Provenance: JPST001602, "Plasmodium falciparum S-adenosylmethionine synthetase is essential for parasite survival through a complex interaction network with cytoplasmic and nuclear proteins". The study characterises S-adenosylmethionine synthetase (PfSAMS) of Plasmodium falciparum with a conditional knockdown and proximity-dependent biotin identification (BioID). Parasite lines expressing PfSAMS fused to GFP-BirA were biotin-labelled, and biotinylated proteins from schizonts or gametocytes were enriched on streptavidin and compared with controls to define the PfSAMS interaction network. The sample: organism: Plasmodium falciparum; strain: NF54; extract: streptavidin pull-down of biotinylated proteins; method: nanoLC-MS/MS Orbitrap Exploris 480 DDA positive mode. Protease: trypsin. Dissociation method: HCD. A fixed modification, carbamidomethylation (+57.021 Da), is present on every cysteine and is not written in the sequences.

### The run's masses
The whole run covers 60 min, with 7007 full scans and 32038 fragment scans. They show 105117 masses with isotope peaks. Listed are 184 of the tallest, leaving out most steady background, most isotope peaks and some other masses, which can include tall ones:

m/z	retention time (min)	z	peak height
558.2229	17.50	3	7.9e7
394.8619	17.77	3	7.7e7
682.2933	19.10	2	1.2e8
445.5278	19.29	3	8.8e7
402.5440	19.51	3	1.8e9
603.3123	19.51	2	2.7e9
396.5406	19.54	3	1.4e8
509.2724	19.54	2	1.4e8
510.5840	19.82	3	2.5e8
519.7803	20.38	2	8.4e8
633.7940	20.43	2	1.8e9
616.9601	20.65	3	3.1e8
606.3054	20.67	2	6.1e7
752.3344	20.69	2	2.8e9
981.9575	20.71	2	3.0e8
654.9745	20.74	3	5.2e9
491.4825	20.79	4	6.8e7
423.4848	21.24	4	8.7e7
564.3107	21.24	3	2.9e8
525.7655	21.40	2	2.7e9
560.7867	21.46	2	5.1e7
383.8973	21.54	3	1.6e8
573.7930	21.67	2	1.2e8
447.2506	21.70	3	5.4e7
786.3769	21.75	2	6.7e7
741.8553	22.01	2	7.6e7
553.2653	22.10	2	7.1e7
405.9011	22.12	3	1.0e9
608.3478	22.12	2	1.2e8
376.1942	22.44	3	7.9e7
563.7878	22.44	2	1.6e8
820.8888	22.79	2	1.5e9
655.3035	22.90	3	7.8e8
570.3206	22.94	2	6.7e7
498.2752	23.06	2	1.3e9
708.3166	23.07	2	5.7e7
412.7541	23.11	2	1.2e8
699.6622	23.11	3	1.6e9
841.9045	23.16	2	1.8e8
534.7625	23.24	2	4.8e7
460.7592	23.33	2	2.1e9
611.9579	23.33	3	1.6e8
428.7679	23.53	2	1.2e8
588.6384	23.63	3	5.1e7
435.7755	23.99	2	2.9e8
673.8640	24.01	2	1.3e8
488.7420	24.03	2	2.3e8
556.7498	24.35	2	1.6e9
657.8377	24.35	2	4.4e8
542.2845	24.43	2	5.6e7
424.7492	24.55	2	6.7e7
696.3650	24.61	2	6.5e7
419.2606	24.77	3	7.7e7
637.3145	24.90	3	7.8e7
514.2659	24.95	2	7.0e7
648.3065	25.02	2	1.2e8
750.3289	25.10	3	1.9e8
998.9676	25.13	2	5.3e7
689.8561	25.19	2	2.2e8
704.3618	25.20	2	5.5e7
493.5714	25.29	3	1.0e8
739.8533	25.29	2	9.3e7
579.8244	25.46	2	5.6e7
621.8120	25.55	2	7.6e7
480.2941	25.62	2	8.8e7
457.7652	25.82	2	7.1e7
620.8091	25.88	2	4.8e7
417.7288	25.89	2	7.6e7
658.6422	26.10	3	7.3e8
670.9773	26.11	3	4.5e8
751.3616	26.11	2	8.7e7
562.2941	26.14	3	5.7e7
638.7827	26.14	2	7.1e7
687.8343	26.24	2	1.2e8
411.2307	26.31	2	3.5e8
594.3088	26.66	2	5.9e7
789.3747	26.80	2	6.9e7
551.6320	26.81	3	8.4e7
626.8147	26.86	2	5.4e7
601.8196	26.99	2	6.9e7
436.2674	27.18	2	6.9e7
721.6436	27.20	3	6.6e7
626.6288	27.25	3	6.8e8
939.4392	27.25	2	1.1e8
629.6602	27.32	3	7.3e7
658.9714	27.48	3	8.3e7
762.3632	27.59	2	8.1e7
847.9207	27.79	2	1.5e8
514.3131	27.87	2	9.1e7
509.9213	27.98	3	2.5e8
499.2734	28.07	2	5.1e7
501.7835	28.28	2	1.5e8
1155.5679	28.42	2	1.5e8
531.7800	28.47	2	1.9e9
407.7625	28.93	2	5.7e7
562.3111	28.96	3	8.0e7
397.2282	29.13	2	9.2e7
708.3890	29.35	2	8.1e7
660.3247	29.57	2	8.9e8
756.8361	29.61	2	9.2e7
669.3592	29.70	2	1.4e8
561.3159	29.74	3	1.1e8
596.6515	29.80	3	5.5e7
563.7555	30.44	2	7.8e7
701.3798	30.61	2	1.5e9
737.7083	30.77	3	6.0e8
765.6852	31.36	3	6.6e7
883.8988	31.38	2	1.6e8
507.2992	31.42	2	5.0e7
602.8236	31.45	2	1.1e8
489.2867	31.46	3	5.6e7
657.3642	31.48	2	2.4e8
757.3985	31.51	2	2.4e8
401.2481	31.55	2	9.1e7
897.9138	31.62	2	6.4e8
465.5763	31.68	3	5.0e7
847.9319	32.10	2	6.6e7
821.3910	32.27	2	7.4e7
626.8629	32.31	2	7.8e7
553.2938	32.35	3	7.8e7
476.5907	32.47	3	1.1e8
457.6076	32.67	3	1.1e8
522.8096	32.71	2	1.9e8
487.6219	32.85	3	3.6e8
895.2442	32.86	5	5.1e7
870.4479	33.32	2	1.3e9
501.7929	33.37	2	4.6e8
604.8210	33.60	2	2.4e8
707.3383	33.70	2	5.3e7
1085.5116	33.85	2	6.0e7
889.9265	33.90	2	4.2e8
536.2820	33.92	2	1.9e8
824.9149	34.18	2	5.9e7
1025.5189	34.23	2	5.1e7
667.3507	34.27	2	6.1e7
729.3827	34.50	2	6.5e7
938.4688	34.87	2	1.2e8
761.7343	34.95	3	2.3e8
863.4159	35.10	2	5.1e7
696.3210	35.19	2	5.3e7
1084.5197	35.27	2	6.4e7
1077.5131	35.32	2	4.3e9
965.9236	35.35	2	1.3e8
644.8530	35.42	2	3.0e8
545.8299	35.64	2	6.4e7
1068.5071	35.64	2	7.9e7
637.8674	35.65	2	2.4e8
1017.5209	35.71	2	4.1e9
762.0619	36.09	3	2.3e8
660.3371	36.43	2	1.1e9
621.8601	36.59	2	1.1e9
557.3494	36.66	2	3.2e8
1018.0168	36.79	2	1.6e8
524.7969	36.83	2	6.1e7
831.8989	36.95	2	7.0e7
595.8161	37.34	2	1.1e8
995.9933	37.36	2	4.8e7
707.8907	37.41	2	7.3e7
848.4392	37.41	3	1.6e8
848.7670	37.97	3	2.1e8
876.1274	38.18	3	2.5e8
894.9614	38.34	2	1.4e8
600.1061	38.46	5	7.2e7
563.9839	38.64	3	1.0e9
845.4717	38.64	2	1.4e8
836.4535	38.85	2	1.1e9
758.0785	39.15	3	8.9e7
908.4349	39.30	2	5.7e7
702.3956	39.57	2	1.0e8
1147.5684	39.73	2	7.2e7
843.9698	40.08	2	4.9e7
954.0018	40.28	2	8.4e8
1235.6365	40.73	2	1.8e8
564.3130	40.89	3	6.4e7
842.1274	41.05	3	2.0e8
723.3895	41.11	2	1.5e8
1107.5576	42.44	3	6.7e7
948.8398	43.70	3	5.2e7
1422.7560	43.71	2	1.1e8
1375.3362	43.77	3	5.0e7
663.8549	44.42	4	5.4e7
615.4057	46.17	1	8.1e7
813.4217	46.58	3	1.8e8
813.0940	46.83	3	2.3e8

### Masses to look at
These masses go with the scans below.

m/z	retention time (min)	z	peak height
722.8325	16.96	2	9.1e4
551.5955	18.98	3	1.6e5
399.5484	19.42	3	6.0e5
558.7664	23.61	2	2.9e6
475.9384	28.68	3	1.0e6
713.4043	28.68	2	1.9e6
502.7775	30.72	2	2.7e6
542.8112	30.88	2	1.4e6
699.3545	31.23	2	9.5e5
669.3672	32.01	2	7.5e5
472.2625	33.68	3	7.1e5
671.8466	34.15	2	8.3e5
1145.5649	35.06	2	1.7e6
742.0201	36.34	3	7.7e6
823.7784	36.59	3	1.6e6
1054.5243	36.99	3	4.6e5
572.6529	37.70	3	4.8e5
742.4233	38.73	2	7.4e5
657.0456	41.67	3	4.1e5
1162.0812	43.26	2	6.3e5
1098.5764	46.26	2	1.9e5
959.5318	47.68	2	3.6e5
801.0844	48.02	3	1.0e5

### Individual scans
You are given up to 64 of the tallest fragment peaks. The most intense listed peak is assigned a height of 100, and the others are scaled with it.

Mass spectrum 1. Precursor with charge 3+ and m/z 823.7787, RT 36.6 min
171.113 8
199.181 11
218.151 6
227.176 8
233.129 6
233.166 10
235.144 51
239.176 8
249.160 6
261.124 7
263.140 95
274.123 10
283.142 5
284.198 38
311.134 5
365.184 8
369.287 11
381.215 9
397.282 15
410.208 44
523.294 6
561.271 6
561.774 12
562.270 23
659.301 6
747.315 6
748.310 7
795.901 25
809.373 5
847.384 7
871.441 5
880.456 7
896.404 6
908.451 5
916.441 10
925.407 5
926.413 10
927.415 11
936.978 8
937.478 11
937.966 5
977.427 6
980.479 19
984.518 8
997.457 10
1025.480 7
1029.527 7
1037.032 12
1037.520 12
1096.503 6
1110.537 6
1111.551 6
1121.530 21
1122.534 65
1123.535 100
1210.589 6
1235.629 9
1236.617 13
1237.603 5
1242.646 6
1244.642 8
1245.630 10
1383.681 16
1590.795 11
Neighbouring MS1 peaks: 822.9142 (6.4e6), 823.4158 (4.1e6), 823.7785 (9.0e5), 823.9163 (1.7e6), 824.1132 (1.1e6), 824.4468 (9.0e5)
Peak assignments:
284.20 → b3
795.90 → y15²⁺
562.27 → int(PGGHNV)
980.48 → y20²⁺
397.28 → b4
1037.03 → y21²⁺
369.29 → a4
1590.80 → y15
916.44 → y8
381.22 → y3
171.11 → b2
1029.53 → y9
218.15 → y2
1242.65 → y11
659.30 → y5
283.14 → int(GGPA)
871.44 → y17-NH3²⁺
908.45 → y18²⁺
Proposed peptide: IGIILSGGPAPGGHNVISGIYDYAK (confidence 0.99)
Probable co-eluting peptide: VYFLPVNCEFVEK, charge 2, m/z 822.41; its peaks: b2 263.14, b3 410.21, b4 523.29, y7 925.41, y9 1121.53, b9 1122.53

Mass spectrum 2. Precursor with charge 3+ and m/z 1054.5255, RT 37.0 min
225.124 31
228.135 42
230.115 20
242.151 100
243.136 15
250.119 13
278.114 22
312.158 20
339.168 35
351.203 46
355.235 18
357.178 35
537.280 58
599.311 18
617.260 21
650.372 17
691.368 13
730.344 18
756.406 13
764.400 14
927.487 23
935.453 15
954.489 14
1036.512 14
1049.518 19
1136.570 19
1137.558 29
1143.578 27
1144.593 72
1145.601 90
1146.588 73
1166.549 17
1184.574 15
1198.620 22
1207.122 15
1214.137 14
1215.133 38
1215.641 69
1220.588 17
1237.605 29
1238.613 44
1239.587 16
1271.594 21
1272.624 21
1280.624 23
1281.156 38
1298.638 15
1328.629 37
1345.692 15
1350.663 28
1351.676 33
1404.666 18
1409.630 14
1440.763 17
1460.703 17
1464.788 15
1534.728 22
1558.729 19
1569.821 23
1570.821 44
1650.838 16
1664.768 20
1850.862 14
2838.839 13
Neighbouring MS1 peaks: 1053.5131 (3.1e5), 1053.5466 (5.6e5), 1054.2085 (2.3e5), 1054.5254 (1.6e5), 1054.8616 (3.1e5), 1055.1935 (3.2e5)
Peak assignments:
242.15 → b2
537.28 → y4
351.20 → y3
1328.63 → y11
225.12 → b2-NH3
927.49 → y7
1198.62 → b10
1271.59 → y10
1558.73 → y13
355.24 → b3
650.37 → y5
1440.76 → b12
1460.70 → y24²⁺
1166.55 → y9-H2O
1184.57 → y9
764.40 → y6
Proposed peptide: LQITQEELN(deam)KIEYTEGSEQYNIWFGK (confidence 0.55); else LQITQ(deam)EELNKIEYTEGSEQYNIWFGK (confidence 0.20); else LQITQEELNKIEYTEGSEQYNIWFGK isolated at M+1 (confidence 0.15)

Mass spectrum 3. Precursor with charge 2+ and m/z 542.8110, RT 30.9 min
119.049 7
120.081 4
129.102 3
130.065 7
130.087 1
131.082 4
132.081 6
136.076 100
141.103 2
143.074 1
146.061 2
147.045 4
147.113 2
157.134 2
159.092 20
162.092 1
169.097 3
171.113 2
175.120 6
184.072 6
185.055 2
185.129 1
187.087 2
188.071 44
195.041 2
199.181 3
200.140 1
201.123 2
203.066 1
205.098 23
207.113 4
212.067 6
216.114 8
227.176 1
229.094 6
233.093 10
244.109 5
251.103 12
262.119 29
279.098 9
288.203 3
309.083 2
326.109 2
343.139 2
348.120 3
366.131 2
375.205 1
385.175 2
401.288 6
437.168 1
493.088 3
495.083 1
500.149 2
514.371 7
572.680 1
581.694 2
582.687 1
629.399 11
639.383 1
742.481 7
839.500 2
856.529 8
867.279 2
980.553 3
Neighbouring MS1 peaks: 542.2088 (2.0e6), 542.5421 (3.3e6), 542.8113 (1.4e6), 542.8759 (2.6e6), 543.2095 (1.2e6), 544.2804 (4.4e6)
Peak assignments:
629.40 → y5
856.53 → y7
514.37 → y4
742.48 → y6
401.29 → y3
229.09 → b2
175.12 → y1
212.07 → b2-NH3
288.20 → y2
343.14 → b3
326.11 → b3-NH3
839.50 → y7-NH3
Proposed peptide: NNNLDILIR (confidence 0.99)

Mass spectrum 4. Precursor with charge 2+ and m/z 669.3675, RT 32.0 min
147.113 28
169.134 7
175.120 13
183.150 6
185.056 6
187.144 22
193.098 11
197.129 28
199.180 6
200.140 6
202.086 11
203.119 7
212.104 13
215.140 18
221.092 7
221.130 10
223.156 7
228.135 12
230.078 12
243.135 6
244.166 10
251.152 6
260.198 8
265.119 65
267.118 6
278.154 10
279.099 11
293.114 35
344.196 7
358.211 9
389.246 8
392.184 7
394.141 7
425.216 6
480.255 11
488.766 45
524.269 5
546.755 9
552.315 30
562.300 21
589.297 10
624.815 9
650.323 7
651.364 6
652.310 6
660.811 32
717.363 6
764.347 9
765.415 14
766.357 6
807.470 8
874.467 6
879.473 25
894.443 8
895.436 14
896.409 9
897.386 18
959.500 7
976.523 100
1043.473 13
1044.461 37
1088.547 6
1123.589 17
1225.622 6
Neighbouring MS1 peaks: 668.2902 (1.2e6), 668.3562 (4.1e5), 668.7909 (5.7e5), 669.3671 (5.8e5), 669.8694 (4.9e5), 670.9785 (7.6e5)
Peak assignments:
976.52 → y8
488.77 → y8²⁺
552.32 → y4
197.13 → b2-H2O
879.47 → y7
187.14 → a2
562.30 → y9²⁺
215.14 → b2
1123.59 → y9
175.12 → y1
480.26 → y8-NH3²⁺
344.20 → b3-H2O
959.50 → y8-NH3
425.22 → int(PNNV)
Proposed peptide: LTFPNNVYLTR (confidence 0.99)

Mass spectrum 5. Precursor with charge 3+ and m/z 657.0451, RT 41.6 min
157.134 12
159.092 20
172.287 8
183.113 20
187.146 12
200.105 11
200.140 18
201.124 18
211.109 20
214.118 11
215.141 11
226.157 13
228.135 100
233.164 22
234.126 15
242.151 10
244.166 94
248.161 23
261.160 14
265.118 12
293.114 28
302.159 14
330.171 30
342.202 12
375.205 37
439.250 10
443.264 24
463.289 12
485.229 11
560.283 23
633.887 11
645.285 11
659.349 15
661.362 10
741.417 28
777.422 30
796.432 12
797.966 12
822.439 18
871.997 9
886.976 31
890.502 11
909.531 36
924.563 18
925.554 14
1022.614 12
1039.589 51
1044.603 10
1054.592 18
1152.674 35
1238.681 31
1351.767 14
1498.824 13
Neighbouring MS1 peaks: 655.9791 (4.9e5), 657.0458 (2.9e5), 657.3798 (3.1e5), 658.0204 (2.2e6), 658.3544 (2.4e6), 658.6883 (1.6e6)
Peak assignments:
228.14 → b2
244.17 → y2
1039.59 → y9
375.21 → b3
1152.67 → y10
741.42 → y13²⁺
211.11 → b2-NH3
924.56 → y8
200.14 → a2
226.16 → y2-H2O
342.20 → int(DIL)
797.97 → y14²⁺
Proposed peptide: INFLTDILN(deam)SNRPLIPK (confidence 0.65); else INFLTDILNSN(deam)RPLIPK (confidence 0.25)

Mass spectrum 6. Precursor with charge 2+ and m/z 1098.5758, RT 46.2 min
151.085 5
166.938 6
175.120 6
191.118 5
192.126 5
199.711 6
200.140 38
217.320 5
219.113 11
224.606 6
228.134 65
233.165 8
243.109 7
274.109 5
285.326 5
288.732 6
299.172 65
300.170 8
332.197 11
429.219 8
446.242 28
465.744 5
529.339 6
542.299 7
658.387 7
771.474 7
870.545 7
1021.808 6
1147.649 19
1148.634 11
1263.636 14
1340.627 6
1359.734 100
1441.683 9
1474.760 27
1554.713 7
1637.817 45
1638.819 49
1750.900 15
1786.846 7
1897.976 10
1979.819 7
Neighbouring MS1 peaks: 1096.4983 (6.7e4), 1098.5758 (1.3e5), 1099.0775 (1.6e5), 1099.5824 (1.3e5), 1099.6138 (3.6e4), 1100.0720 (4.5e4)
Peak assignments:
1359.73 → y11
228.13 → b2
299.17 → b3
1638.82 → y13 iso1
1637.82 → y13
200.14 → a2
446.24 → b4
1474.76 → y12
1147.65 → y9
1750.90 → y14
219.11 → int(AF)
332.20 → int(IAF)
1897.98 → y15
429.22 → b4-NH3
658.39 → y5
771.47 → y6
542.30 → b5-NH3
870.55 → y7
175.12 → y1
529.34 → y4
191.12 → int(AF-CO)
Proposed peptide: NIAFIYDPDNYVIELIQR (confidence 0.99)

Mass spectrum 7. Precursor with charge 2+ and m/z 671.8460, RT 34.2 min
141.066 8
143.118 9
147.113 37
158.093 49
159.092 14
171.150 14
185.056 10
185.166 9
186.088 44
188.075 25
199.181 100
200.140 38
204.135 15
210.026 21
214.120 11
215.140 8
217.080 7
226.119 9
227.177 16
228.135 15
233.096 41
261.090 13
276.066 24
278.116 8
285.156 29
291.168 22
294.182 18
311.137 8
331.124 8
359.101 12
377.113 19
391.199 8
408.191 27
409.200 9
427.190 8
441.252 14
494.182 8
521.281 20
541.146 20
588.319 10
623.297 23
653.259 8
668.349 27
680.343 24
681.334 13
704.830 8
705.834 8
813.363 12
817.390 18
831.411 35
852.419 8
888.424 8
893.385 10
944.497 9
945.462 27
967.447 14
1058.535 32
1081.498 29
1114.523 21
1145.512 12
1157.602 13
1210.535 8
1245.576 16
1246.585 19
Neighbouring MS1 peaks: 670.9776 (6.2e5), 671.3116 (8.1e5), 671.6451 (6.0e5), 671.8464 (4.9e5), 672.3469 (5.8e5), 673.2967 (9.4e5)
Peak assignments:
158.09 → a2
186.09 → b2
147.11 → y1
831.41 → y6
1058.54 → y8
285.16 → b3
668.35 → y5
408.19 → y3
521.28 → y4
1157.60 → y9
944.50 → y7
391.20 → int(NLY)
Proposed peptide: NAVNLYFLCTK (confidence 0.99)
Probable co-eluting peptide: IICDTYGGWGAHGGGAFSGK, charge 3, m/z 670.98; its peaks: y2 204.14, b2 227.18, y3 291.17, y8 680.34, y11 945.46, y14 1245.58

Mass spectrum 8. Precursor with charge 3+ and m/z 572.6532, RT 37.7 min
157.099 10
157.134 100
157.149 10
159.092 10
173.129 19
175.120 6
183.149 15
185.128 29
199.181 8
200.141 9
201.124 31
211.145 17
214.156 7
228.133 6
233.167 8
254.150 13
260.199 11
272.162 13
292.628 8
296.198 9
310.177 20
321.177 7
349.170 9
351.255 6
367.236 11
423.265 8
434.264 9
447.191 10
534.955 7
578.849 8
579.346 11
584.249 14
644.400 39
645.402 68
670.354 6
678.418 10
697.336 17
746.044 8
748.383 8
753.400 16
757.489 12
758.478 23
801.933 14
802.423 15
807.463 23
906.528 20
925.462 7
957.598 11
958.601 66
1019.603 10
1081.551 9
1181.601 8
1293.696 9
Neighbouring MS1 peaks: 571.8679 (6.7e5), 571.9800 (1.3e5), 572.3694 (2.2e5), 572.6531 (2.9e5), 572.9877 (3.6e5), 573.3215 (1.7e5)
Peak assignments:
807.46 → y7
310.18 → y2
906.53 → y8
211.15 → b2
697.34 → b6
753.40 → y13²⁺
183.15 → a2
584.25 → int(PSFDH)
801.93 → y14²⁺
579.35 → y5
447.19 → int(PSFD)
1019.60 → y9
678.42 → y6
349.17 → b6²⁺
1293.70 → b12
578.85 → y10²⁺
423.27 → y3
534.96 → y14³⁺
Proposed peptide: IPSFDHLVEVGVLYK (confidence 0.99)
Probable co-eluting peptide: AISIIPIISSK, charge 2, m/z 571.37; its peaks: b2 185.13, b3 272.16, y3 321.18, y4 434.26, y6 644.40, y7 757.49, y9 957.60

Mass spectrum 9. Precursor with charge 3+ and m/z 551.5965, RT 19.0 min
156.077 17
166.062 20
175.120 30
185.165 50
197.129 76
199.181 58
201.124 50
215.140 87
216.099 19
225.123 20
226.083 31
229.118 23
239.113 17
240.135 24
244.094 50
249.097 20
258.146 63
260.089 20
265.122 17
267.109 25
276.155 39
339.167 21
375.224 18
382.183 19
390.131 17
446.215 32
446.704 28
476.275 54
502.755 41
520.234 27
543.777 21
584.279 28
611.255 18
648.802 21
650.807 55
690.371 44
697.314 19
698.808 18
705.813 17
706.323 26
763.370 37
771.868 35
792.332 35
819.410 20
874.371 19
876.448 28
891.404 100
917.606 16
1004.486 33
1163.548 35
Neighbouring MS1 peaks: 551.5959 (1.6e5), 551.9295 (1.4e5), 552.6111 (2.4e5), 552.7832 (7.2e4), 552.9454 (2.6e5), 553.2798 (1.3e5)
Peak assignments:
891.40 → y7
215.14 → a2
258.15 → y2-H2O
502.76 → y8²⁺
276.16 → y2
1004.49 → y8
446.22 → y7²⁺
584.28 → y9²⁺
520.23 → y4
648.80 → y10²⁺
339.17 → b3-H2O
225.12 → b2-H2O
874.37 → y7-NH3
697.31 → y11-NH3²⁺
705.81 → y11²⁺
Proposed peptide: EINEYINEKDEEK (confidence 0.99)

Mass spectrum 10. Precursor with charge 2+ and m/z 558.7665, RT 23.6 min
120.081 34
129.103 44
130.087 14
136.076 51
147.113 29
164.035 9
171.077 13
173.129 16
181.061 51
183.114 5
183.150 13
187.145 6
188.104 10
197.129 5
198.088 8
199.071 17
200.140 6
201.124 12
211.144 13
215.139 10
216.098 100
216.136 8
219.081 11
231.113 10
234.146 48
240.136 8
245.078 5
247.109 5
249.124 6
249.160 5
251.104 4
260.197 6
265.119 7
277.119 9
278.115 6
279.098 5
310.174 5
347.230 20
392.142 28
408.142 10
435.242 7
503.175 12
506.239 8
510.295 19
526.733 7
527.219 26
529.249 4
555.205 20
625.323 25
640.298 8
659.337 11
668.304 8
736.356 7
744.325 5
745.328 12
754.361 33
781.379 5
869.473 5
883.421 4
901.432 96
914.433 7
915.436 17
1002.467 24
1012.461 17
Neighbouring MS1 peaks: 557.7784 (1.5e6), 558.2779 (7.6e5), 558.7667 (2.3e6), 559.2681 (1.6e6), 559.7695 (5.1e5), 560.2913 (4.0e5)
Peak assignments:
216.10 → b2
901.43 → y7
136.08 → imm(Y)
234.15 → y2
129.10 → y1-H2O
120.08 → imm(F)
754.36 → y6
147.11 → y1
625.32 → y5
347.23 → y3
510.30 → y4
1012.46 → y8-NH3
199.07 → b2-NH3
173.13 → int(IS-CO)
130.09 → y1-NH3
201.12 → int(IS)
408.14 → int(EDY)
188.10 → a2
277.12 → int(FE)
506.24 → y8-H2O²⁺
216.14 → y2-H2O
198.09 → b2-H2O
736.36 → y6-H2O
249.12 → int(FE-CO)
279.10 → int(DY)
245.08 → int(ED)
183.11 → int(IS-H2O)
883.42 → y7-H2O
251.10 → int(DY-CO)
Proposed peptide: SQFEDYISK (confidence 0.99)

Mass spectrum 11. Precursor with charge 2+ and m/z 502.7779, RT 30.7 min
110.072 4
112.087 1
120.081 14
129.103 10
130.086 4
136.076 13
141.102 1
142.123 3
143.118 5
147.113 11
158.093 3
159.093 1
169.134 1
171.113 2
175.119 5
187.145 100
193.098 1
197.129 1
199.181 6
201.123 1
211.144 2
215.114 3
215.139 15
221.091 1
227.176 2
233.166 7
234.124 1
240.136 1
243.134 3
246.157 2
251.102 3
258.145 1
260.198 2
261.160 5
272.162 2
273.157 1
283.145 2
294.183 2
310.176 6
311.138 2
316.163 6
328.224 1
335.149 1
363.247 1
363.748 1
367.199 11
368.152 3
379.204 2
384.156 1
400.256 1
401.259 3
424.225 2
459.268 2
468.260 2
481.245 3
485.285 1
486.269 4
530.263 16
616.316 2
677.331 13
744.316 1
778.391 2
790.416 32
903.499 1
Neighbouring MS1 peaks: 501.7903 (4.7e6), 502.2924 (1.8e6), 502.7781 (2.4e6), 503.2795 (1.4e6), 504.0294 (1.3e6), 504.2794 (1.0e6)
Peak assignments:
187.15 → a2
790.42 → y6
530.26 → y4
215.14 → b2
120.08 → imm(F)
136.08 → imm(Y)
677.33 → y5
367.20 → y3
147.11 → y1
129.10 → y1-H2O
233.17 → int(LF-CO)
199.18 → int(IL-CO)
310.18 → y2
261.16 → int(LF)
130.09 → y1-NH3
481.25 → int(LFYG)
227.18 → int(IL)
283.15 → int(FY-CO)
424.23 → int(LFY)
311.14 → int(FY)
197.13 → b2-H2O
193.10 → int(YG-CO)
903.50 → y7
384.16 → int(YGY)
328.22 → b3
221.09 → int(YG)
Proposed peptide: TILFYGYK (confidence 0.99)

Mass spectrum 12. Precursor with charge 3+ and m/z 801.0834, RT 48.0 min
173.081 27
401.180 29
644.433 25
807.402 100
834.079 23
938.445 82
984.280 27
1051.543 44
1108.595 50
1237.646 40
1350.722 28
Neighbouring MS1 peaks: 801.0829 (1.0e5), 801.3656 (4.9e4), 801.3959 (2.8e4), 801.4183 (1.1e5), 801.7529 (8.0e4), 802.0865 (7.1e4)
Peak assignments:
807.40 → b7
938.45 → b8
1108.60 → y10
1237.65 → y11
1350.72 → y12
644.43 → y6
Proposed peptide: HEVAQLEMIIEGDYEVALTIK (confidence 0.90)

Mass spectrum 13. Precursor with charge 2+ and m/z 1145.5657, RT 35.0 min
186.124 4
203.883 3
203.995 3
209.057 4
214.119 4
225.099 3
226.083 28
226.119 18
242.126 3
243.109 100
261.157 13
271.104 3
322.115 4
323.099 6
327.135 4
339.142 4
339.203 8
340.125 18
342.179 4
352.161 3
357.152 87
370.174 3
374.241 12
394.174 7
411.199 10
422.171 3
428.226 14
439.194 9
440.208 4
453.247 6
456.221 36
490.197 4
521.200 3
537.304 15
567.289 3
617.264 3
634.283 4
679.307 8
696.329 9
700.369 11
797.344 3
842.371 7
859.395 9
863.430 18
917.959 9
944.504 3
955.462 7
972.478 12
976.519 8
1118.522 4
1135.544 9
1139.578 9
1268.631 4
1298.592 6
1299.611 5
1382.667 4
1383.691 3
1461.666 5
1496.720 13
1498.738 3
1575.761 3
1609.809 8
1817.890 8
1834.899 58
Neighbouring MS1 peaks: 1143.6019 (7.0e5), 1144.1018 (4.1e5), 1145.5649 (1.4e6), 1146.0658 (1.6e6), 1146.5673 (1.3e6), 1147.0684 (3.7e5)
Peak assignments:
243.11 → b2
357.15 → b3
1834.90 → y14
456.22 → b4
226.08 → b2-NH3
863.43 → y6
340.13 → b3-NH3
226.12 → int(PQ)
537.30 → y4
428.23 → a4
261.16 → y2
1496.72 → y11
374.24 → y3
700.37 → y5
1139.58 → y8
917.96 → y14²⁺
696.33 → int(PQINNE)
439.19 → b4-NH3
339.20 → int(PQI)
976.52 → y7
1817.89 → y14-NH3
1609.81 → y12
453.25 → int(PQIN)
1382.67 → y10
490.20 → int(YYY)
186.12 → int(NV-CO)
342.18 → int(QNV)
214.12 → int(NV)
1268.63 → y9
327.14 → int(YY)
339.14 → b3-H2O
225.10 → b2-H2O
567.29 → int(PQINN)
521.20 → int(NNEY)
Proposed peptide: NQNVPQINNEYIYYYLNK (confidence 0.99)

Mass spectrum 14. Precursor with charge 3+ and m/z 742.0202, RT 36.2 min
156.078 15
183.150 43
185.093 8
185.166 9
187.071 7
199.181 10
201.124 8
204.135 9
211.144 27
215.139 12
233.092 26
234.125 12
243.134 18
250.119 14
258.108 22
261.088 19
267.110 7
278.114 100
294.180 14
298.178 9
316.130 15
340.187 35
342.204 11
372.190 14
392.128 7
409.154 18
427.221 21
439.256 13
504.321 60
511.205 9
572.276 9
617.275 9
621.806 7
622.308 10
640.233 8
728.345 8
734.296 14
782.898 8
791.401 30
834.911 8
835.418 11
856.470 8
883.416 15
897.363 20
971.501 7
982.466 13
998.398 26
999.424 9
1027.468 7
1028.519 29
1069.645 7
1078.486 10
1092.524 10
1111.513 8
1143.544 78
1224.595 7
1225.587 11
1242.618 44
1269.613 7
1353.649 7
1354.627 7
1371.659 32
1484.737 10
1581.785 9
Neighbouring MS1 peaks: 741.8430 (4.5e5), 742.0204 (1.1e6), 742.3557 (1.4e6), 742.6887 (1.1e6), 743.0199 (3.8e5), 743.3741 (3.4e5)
Peak assignments:
278.11 → b2
1143.54 → y10
504.32 → y4
1242.62 → y11
183.15 → int(PI-CO)
340.19 → int(PIE)
1371.66 → y12
791.40 → y14²⁺
1028.52 → y9
211.14 → int(PI)
427.22 → int(SPIE)
261.09 → b2-NH3
243.13 → int(IE)
409.15 → b3
294.18 → y2
250.12 → a2
439.26 → int(PIEV)
215.14 → int(IE-CO)
1225.59 → y11-NH3
835.42 → y15²⁺ iso1
342.20 → int(IEV)
1484.74 → y13
1581.79 → y14
572.28 → y10²⁺
204.14 → y3²⁺
298.18 → int(SPI)
856.47 → y7
834.91 → y15²⁺
782.90 → y14-NH3²⁺
185.09 → int(SP)
971.50 → y8
1353.65 → y12-H2O
1354.63 → y12-NH3
392.13 → b3-NH3
1224.60 → y11-H2O
621.81 → y11²⁺
Proposed peptide: YNMFSPIEVN(deam)GDNTHPLFK (confidence 0.99)

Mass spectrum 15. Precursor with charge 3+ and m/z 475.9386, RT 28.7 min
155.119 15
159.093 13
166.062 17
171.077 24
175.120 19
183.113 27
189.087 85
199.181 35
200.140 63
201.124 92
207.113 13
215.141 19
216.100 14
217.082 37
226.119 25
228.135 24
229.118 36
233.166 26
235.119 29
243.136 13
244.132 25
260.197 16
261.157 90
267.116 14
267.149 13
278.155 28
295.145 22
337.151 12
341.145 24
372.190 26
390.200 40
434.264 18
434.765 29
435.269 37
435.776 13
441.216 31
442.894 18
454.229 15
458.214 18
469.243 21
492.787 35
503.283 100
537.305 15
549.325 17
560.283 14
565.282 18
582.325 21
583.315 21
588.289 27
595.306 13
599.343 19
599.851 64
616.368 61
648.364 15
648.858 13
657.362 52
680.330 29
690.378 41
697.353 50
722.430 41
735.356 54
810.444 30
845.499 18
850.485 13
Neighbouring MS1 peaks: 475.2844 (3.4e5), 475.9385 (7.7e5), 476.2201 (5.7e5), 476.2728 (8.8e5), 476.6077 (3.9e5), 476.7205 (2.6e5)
Peak assignments:
503.28 → y4
201.12 → a2
261.16 → y2
616.37 → y5
697.35 → b6
390.20 → y3
229.12 → b2
810.44 → b7
680.33 → b6-NH3
372.19 → y3-H2O
244.13 → y2-NH3
341.15 → int(PEN)
469.24 → int(KPEN)
583.32 → b5
599.34 → y10²⁺
454.23 → int(PENI)
Proposed peptide: DIKPENILLENK (confidence 0.99)

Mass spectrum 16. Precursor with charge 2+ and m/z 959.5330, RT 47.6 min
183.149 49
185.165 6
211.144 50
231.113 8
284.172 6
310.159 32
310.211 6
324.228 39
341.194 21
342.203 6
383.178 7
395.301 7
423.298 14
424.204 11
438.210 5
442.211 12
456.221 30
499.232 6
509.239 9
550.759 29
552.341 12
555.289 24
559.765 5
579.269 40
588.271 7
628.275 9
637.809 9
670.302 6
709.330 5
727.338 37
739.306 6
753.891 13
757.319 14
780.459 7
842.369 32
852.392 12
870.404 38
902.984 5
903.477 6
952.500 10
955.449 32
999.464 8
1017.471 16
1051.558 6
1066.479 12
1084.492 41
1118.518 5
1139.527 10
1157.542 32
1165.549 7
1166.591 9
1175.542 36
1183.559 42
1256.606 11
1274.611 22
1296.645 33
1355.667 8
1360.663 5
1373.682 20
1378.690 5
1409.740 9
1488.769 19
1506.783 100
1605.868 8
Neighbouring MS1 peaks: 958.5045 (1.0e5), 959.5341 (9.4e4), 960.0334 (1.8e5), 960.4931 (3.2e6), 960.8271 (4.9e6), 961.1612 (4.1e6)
Peak assignments:
211.14 → b2
183.15 → a2
1157.54 → y9
902.98 → y15²⁺
Proposed peptide: LPPLLNIPYINFDFNK (confidence 0.55)

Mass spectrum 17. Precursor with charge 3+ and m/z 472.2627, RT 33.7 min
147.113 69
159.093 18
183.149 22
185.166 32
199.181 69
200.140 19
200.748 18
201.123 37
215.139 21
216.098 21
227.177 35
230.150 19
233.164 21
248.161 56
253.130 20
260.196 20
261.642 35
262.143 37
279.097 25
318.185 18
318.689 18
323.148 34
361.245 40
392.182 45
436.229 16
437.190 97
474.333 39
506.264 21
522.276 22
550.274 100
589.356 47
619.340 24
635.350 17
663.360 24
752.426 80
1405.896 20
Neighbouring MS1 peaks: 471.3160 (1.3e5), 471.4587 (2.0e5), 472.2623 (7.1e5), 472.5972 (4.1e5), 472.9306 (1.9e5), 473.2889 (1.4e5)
Peak assignments:
550.27 → b5
437.19 → b4
752.43 → y6
199.18 → int(IL-CO)
147.11 → y1
248.16 → y2
589.36 → y5
392.18 → int(LYD)
361.25 → y3
474.33 → y4
227.18 → int(IL)
323.15 → b3
279.10 → int(YD)
663.36 → b6
522.28 → a5
215.14 → int(IT)
230.15 → y2-H2O
436.23 → int(AHNI)
Proposed peptide: NAHNILYDIITK (confidence 0.99)

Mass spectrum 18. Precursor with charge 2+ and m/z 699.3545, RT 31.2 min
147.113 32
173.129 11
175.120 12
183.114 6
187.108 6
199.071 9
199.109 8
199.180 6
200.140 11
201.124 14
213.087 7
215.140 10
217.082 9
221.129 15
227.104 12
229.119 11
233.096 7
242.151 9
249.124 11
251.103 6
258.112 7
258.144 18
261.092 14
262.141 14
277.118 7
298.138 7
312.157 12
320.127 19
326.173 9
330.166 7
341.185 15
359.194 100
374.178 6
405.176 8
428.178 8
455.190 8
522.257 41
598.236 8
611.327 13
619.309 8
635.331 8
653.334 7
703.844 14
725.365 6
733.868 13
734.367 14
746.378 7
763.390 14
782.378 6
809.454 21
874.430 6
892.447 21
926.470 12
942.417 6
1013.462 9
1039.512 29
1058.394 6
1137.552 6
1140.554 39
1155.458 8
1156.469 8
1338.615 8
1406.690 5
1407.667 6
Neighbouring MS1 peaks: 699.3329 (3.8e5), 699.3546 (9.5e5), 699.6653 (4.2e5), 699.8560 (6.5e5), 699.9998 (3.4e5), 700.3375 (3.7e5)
Peak assignments:
359.19 → b4
522.26 → y4
1140.55 → y9
147.11 → y1
1039.51 → b9
892.45 → y7
258.14 → b3
341.19 → b4-H2O
221.13 → int(TF-CO)
763.39 → y6
262.14 → y2
249.12 → int(TF)
215.14 → int(IT)
242.15 → int(QL)
405.18 → int(FEQ)
635.33 → y5
746.38 → y6-NH3
213.09 → int(PD)
277.12 → int(FE)
874.43 → y7-H2O
Proposed peptide: SGITFEQLYPDK (confidence 0.99)

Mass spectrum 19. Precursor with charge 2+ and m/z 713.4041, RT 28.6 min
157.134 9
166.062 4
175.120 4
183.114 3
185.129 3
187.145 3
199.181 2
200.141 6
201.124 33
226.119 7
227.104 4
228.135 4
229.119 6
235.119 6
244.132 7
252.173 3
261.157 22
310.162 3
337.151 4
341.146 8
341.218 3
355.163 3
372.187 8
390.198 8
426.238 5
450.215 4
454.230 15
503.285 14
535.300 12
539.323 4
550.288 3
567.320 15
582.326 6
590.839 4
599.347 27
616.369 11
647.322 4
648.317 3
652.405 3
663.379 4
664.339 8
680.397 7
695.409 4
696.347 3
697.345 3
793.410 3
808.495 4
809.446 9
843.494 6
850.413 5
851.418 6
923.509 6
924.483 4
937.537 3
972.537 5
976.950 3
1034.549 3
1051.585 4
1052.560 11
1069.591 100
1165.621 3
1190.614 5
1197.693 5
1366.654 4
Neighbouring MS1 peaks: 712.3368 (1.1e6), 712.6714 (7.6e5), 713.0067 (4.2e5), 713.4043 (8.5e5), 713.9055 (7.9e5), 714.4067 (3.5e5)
Same neutral mass as scan 15, in a different charge state and at about the same time. The peaks in common include scan 15's b2, b6, y2, y3, y4, y5 and y10²⁺.
Peak assignments:
1069.59 → y9
201.12 → a2
599.35 → y10²⁺
261.16 → y2
454.23 → int(PENI)
503.29 → y4
535.30 → y9²⁺
616.37 → y5
1052.56 → y9-NH3
341.15 → int(PEN)
372.19 → y3-H2O
390.20 → y3
244.13 → y2-NH3
680.40 → int(PENILL)
923.51 → b8
200.14 → int(NI-CO)
843.49 → y7
229.12 → b2
1197.69 → y10
972.54 → y8
228.14 → int(NI)
227.10 → int(PE)
590.84 → y10-NH3²⁺
1051.59 → y9-H2O
341.22 → int(NIL)
697.35 → b6
793.41 → b7-NH3
Proposed peptide: DIKPENILLENK (confidence 0.99)

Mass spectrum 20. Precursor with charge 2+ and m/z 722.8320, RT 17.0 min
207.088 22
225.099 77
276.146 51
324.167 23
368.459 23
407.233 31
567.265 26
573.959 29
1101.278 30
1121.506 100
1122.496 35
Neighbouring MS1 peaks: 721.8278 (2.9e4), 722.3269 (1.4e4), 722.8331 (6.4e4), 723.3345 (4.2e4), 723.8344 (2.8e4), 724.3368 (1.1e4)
Peak assignments:
1121.51 → y9
225.10 → b2
407.23 → y3
567.27 → y4
324.17 → b3
207.09 → b2-H2O
Proposed peptide: HSVPVDNECPYK (confidence 0.90)

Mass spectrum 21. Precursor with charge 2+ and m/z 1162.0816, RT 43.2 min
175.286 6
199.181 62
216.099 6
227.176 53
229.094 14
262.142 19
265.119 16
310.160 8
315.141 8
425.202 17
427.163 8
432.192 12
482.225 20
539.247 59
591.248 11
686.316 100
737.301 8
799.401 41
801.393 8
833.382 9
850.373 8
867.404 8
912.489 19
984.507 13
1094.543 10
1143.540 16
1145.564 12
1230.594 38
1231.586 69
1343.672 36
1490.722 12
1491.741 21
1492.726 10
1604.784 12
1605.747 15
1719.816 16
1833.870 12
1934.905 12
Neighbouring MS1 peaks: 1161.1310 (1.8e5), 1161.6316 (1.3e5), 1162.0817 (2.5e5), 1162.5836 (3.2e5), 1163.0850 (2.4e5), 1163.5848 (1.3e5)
Peak assignments:
686.32 → y6
199.18 → a2
539.25 → y5
227.18 → b2
799.40 → y7
1230.59 → y11
1343.67 → y12
482.23 → y4
262.14 → y2
912.49 → y8
425.20 → y3
265.12 → int(YT)
1143.54 → y10
229.09 → int(NN)
432.19 → int(LSCA)
1490.72 → y13
1604.78 → y14
216.10 → int(TN)
Proposed peptide: IIYTNNNFLSCALIFGGYDK (confidence 0.99)

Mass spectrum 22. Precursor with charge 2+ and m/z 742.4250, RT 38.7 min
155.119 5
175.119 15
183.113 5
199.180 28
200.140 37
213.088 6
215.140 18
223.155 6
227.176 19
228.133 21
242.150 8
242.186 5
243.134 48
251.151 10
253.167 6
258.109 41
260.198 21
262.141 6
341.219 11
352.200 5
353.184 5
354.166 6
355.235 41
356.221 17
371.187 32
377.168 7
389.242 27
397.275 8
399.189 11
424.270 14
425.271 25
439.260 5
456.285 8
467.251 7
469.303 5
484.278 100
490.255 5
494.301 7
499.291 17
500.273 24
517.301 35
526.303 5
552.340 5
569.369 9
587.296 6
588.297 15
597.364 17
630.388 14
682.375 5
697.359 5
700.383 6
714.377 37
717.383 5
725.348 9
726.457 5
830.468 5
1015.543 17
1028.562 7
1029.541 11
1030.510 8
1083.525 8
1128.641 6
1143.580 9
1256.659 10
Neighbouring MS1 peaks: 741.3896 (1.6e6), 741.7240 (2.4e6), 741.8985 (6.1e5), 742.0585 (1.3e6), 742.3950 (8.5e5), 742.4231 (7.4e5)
Peak assignments:
243.13 → b2
215.14 → a2
1015.54 → y9
356.22 → b3
377.17 → y3
1128.64 → y10
262.14 → y2
490.26 → y4
830.47 → y7
717.38 → y6
469.30 → b4
Proposed peptide: LELIGQINILN(deam)DK (confidence 0.90)

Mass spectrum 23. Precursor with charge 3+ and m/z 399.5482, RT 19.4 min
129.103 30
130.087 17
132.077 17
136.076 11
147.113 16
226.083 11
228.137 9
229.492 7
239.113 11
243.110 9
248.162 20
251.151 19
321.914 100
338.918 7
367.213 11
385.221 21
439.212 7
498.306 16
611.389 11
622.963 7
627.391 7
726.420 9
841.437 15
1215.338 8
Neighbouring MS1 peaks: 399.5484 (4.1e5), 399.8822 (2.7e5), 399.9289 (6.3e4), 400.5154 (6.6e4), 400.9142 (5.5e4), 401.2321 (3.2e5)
Peak assignments:
129.10 → y1-H2O
385.22 → y3
248.16 → y2
130.09 → y1-NH3
498.31 → y4
147.11 → y1
841.44 → y7
611.39 → y5
367.21 → y3-H2O
726.42 → y6
228.14 → b2
Proposed peptide: INQDDIIHTK (confidence 0.99)

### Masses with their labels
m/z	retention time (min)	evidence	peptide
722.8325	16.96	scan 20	HSVPVDNECPYK
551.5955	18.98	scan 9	EINEYINEKDEEK
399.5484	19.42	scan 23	INQDDIIHTK
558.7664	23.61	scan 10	SQFEDYISK
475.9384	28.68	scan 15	DIKPENILLENK
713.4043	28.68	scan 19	DIKPENILLENK
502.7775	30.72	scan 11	TILFYGYK
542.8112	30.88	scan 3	NNNLDILIR
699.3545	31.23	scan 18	SGITFEQLYPDK
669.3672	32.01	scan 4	LTFPNNVYLTR
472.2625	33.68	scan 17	NAHNILYDIITK
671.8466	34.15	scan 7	NAVNLYFLCTK
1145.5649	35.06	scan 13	NQNVPQINNEYIYYYLNK
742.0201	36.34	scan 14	YNMFSPIEVN(deam)GDNTHPLFK
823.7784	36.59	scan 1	IGIILSGGPAPGGHNVISGIYDYAK
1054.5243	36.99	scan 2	LQITQEELN(deam)KIEYTEGSEQYNIWFGK (uncertain)
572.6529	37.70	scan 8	IPSFDHLVEVGVLYK
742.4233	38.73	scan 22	LELIGQINILN(deam)DK
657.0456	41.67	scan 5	INFLTDILN(deam)SNRPLIPK (site uncertain)
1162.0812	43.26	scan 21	IIYTNNNFLSCALIFGGYDK
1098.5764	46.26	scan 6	NIAFIYDPDNYVIELIQR
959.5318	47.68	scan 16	LPPLLNIPYINFDFNK (uncertain)
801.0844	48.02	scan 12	HEVAQLEMIIEGDYEVALTIK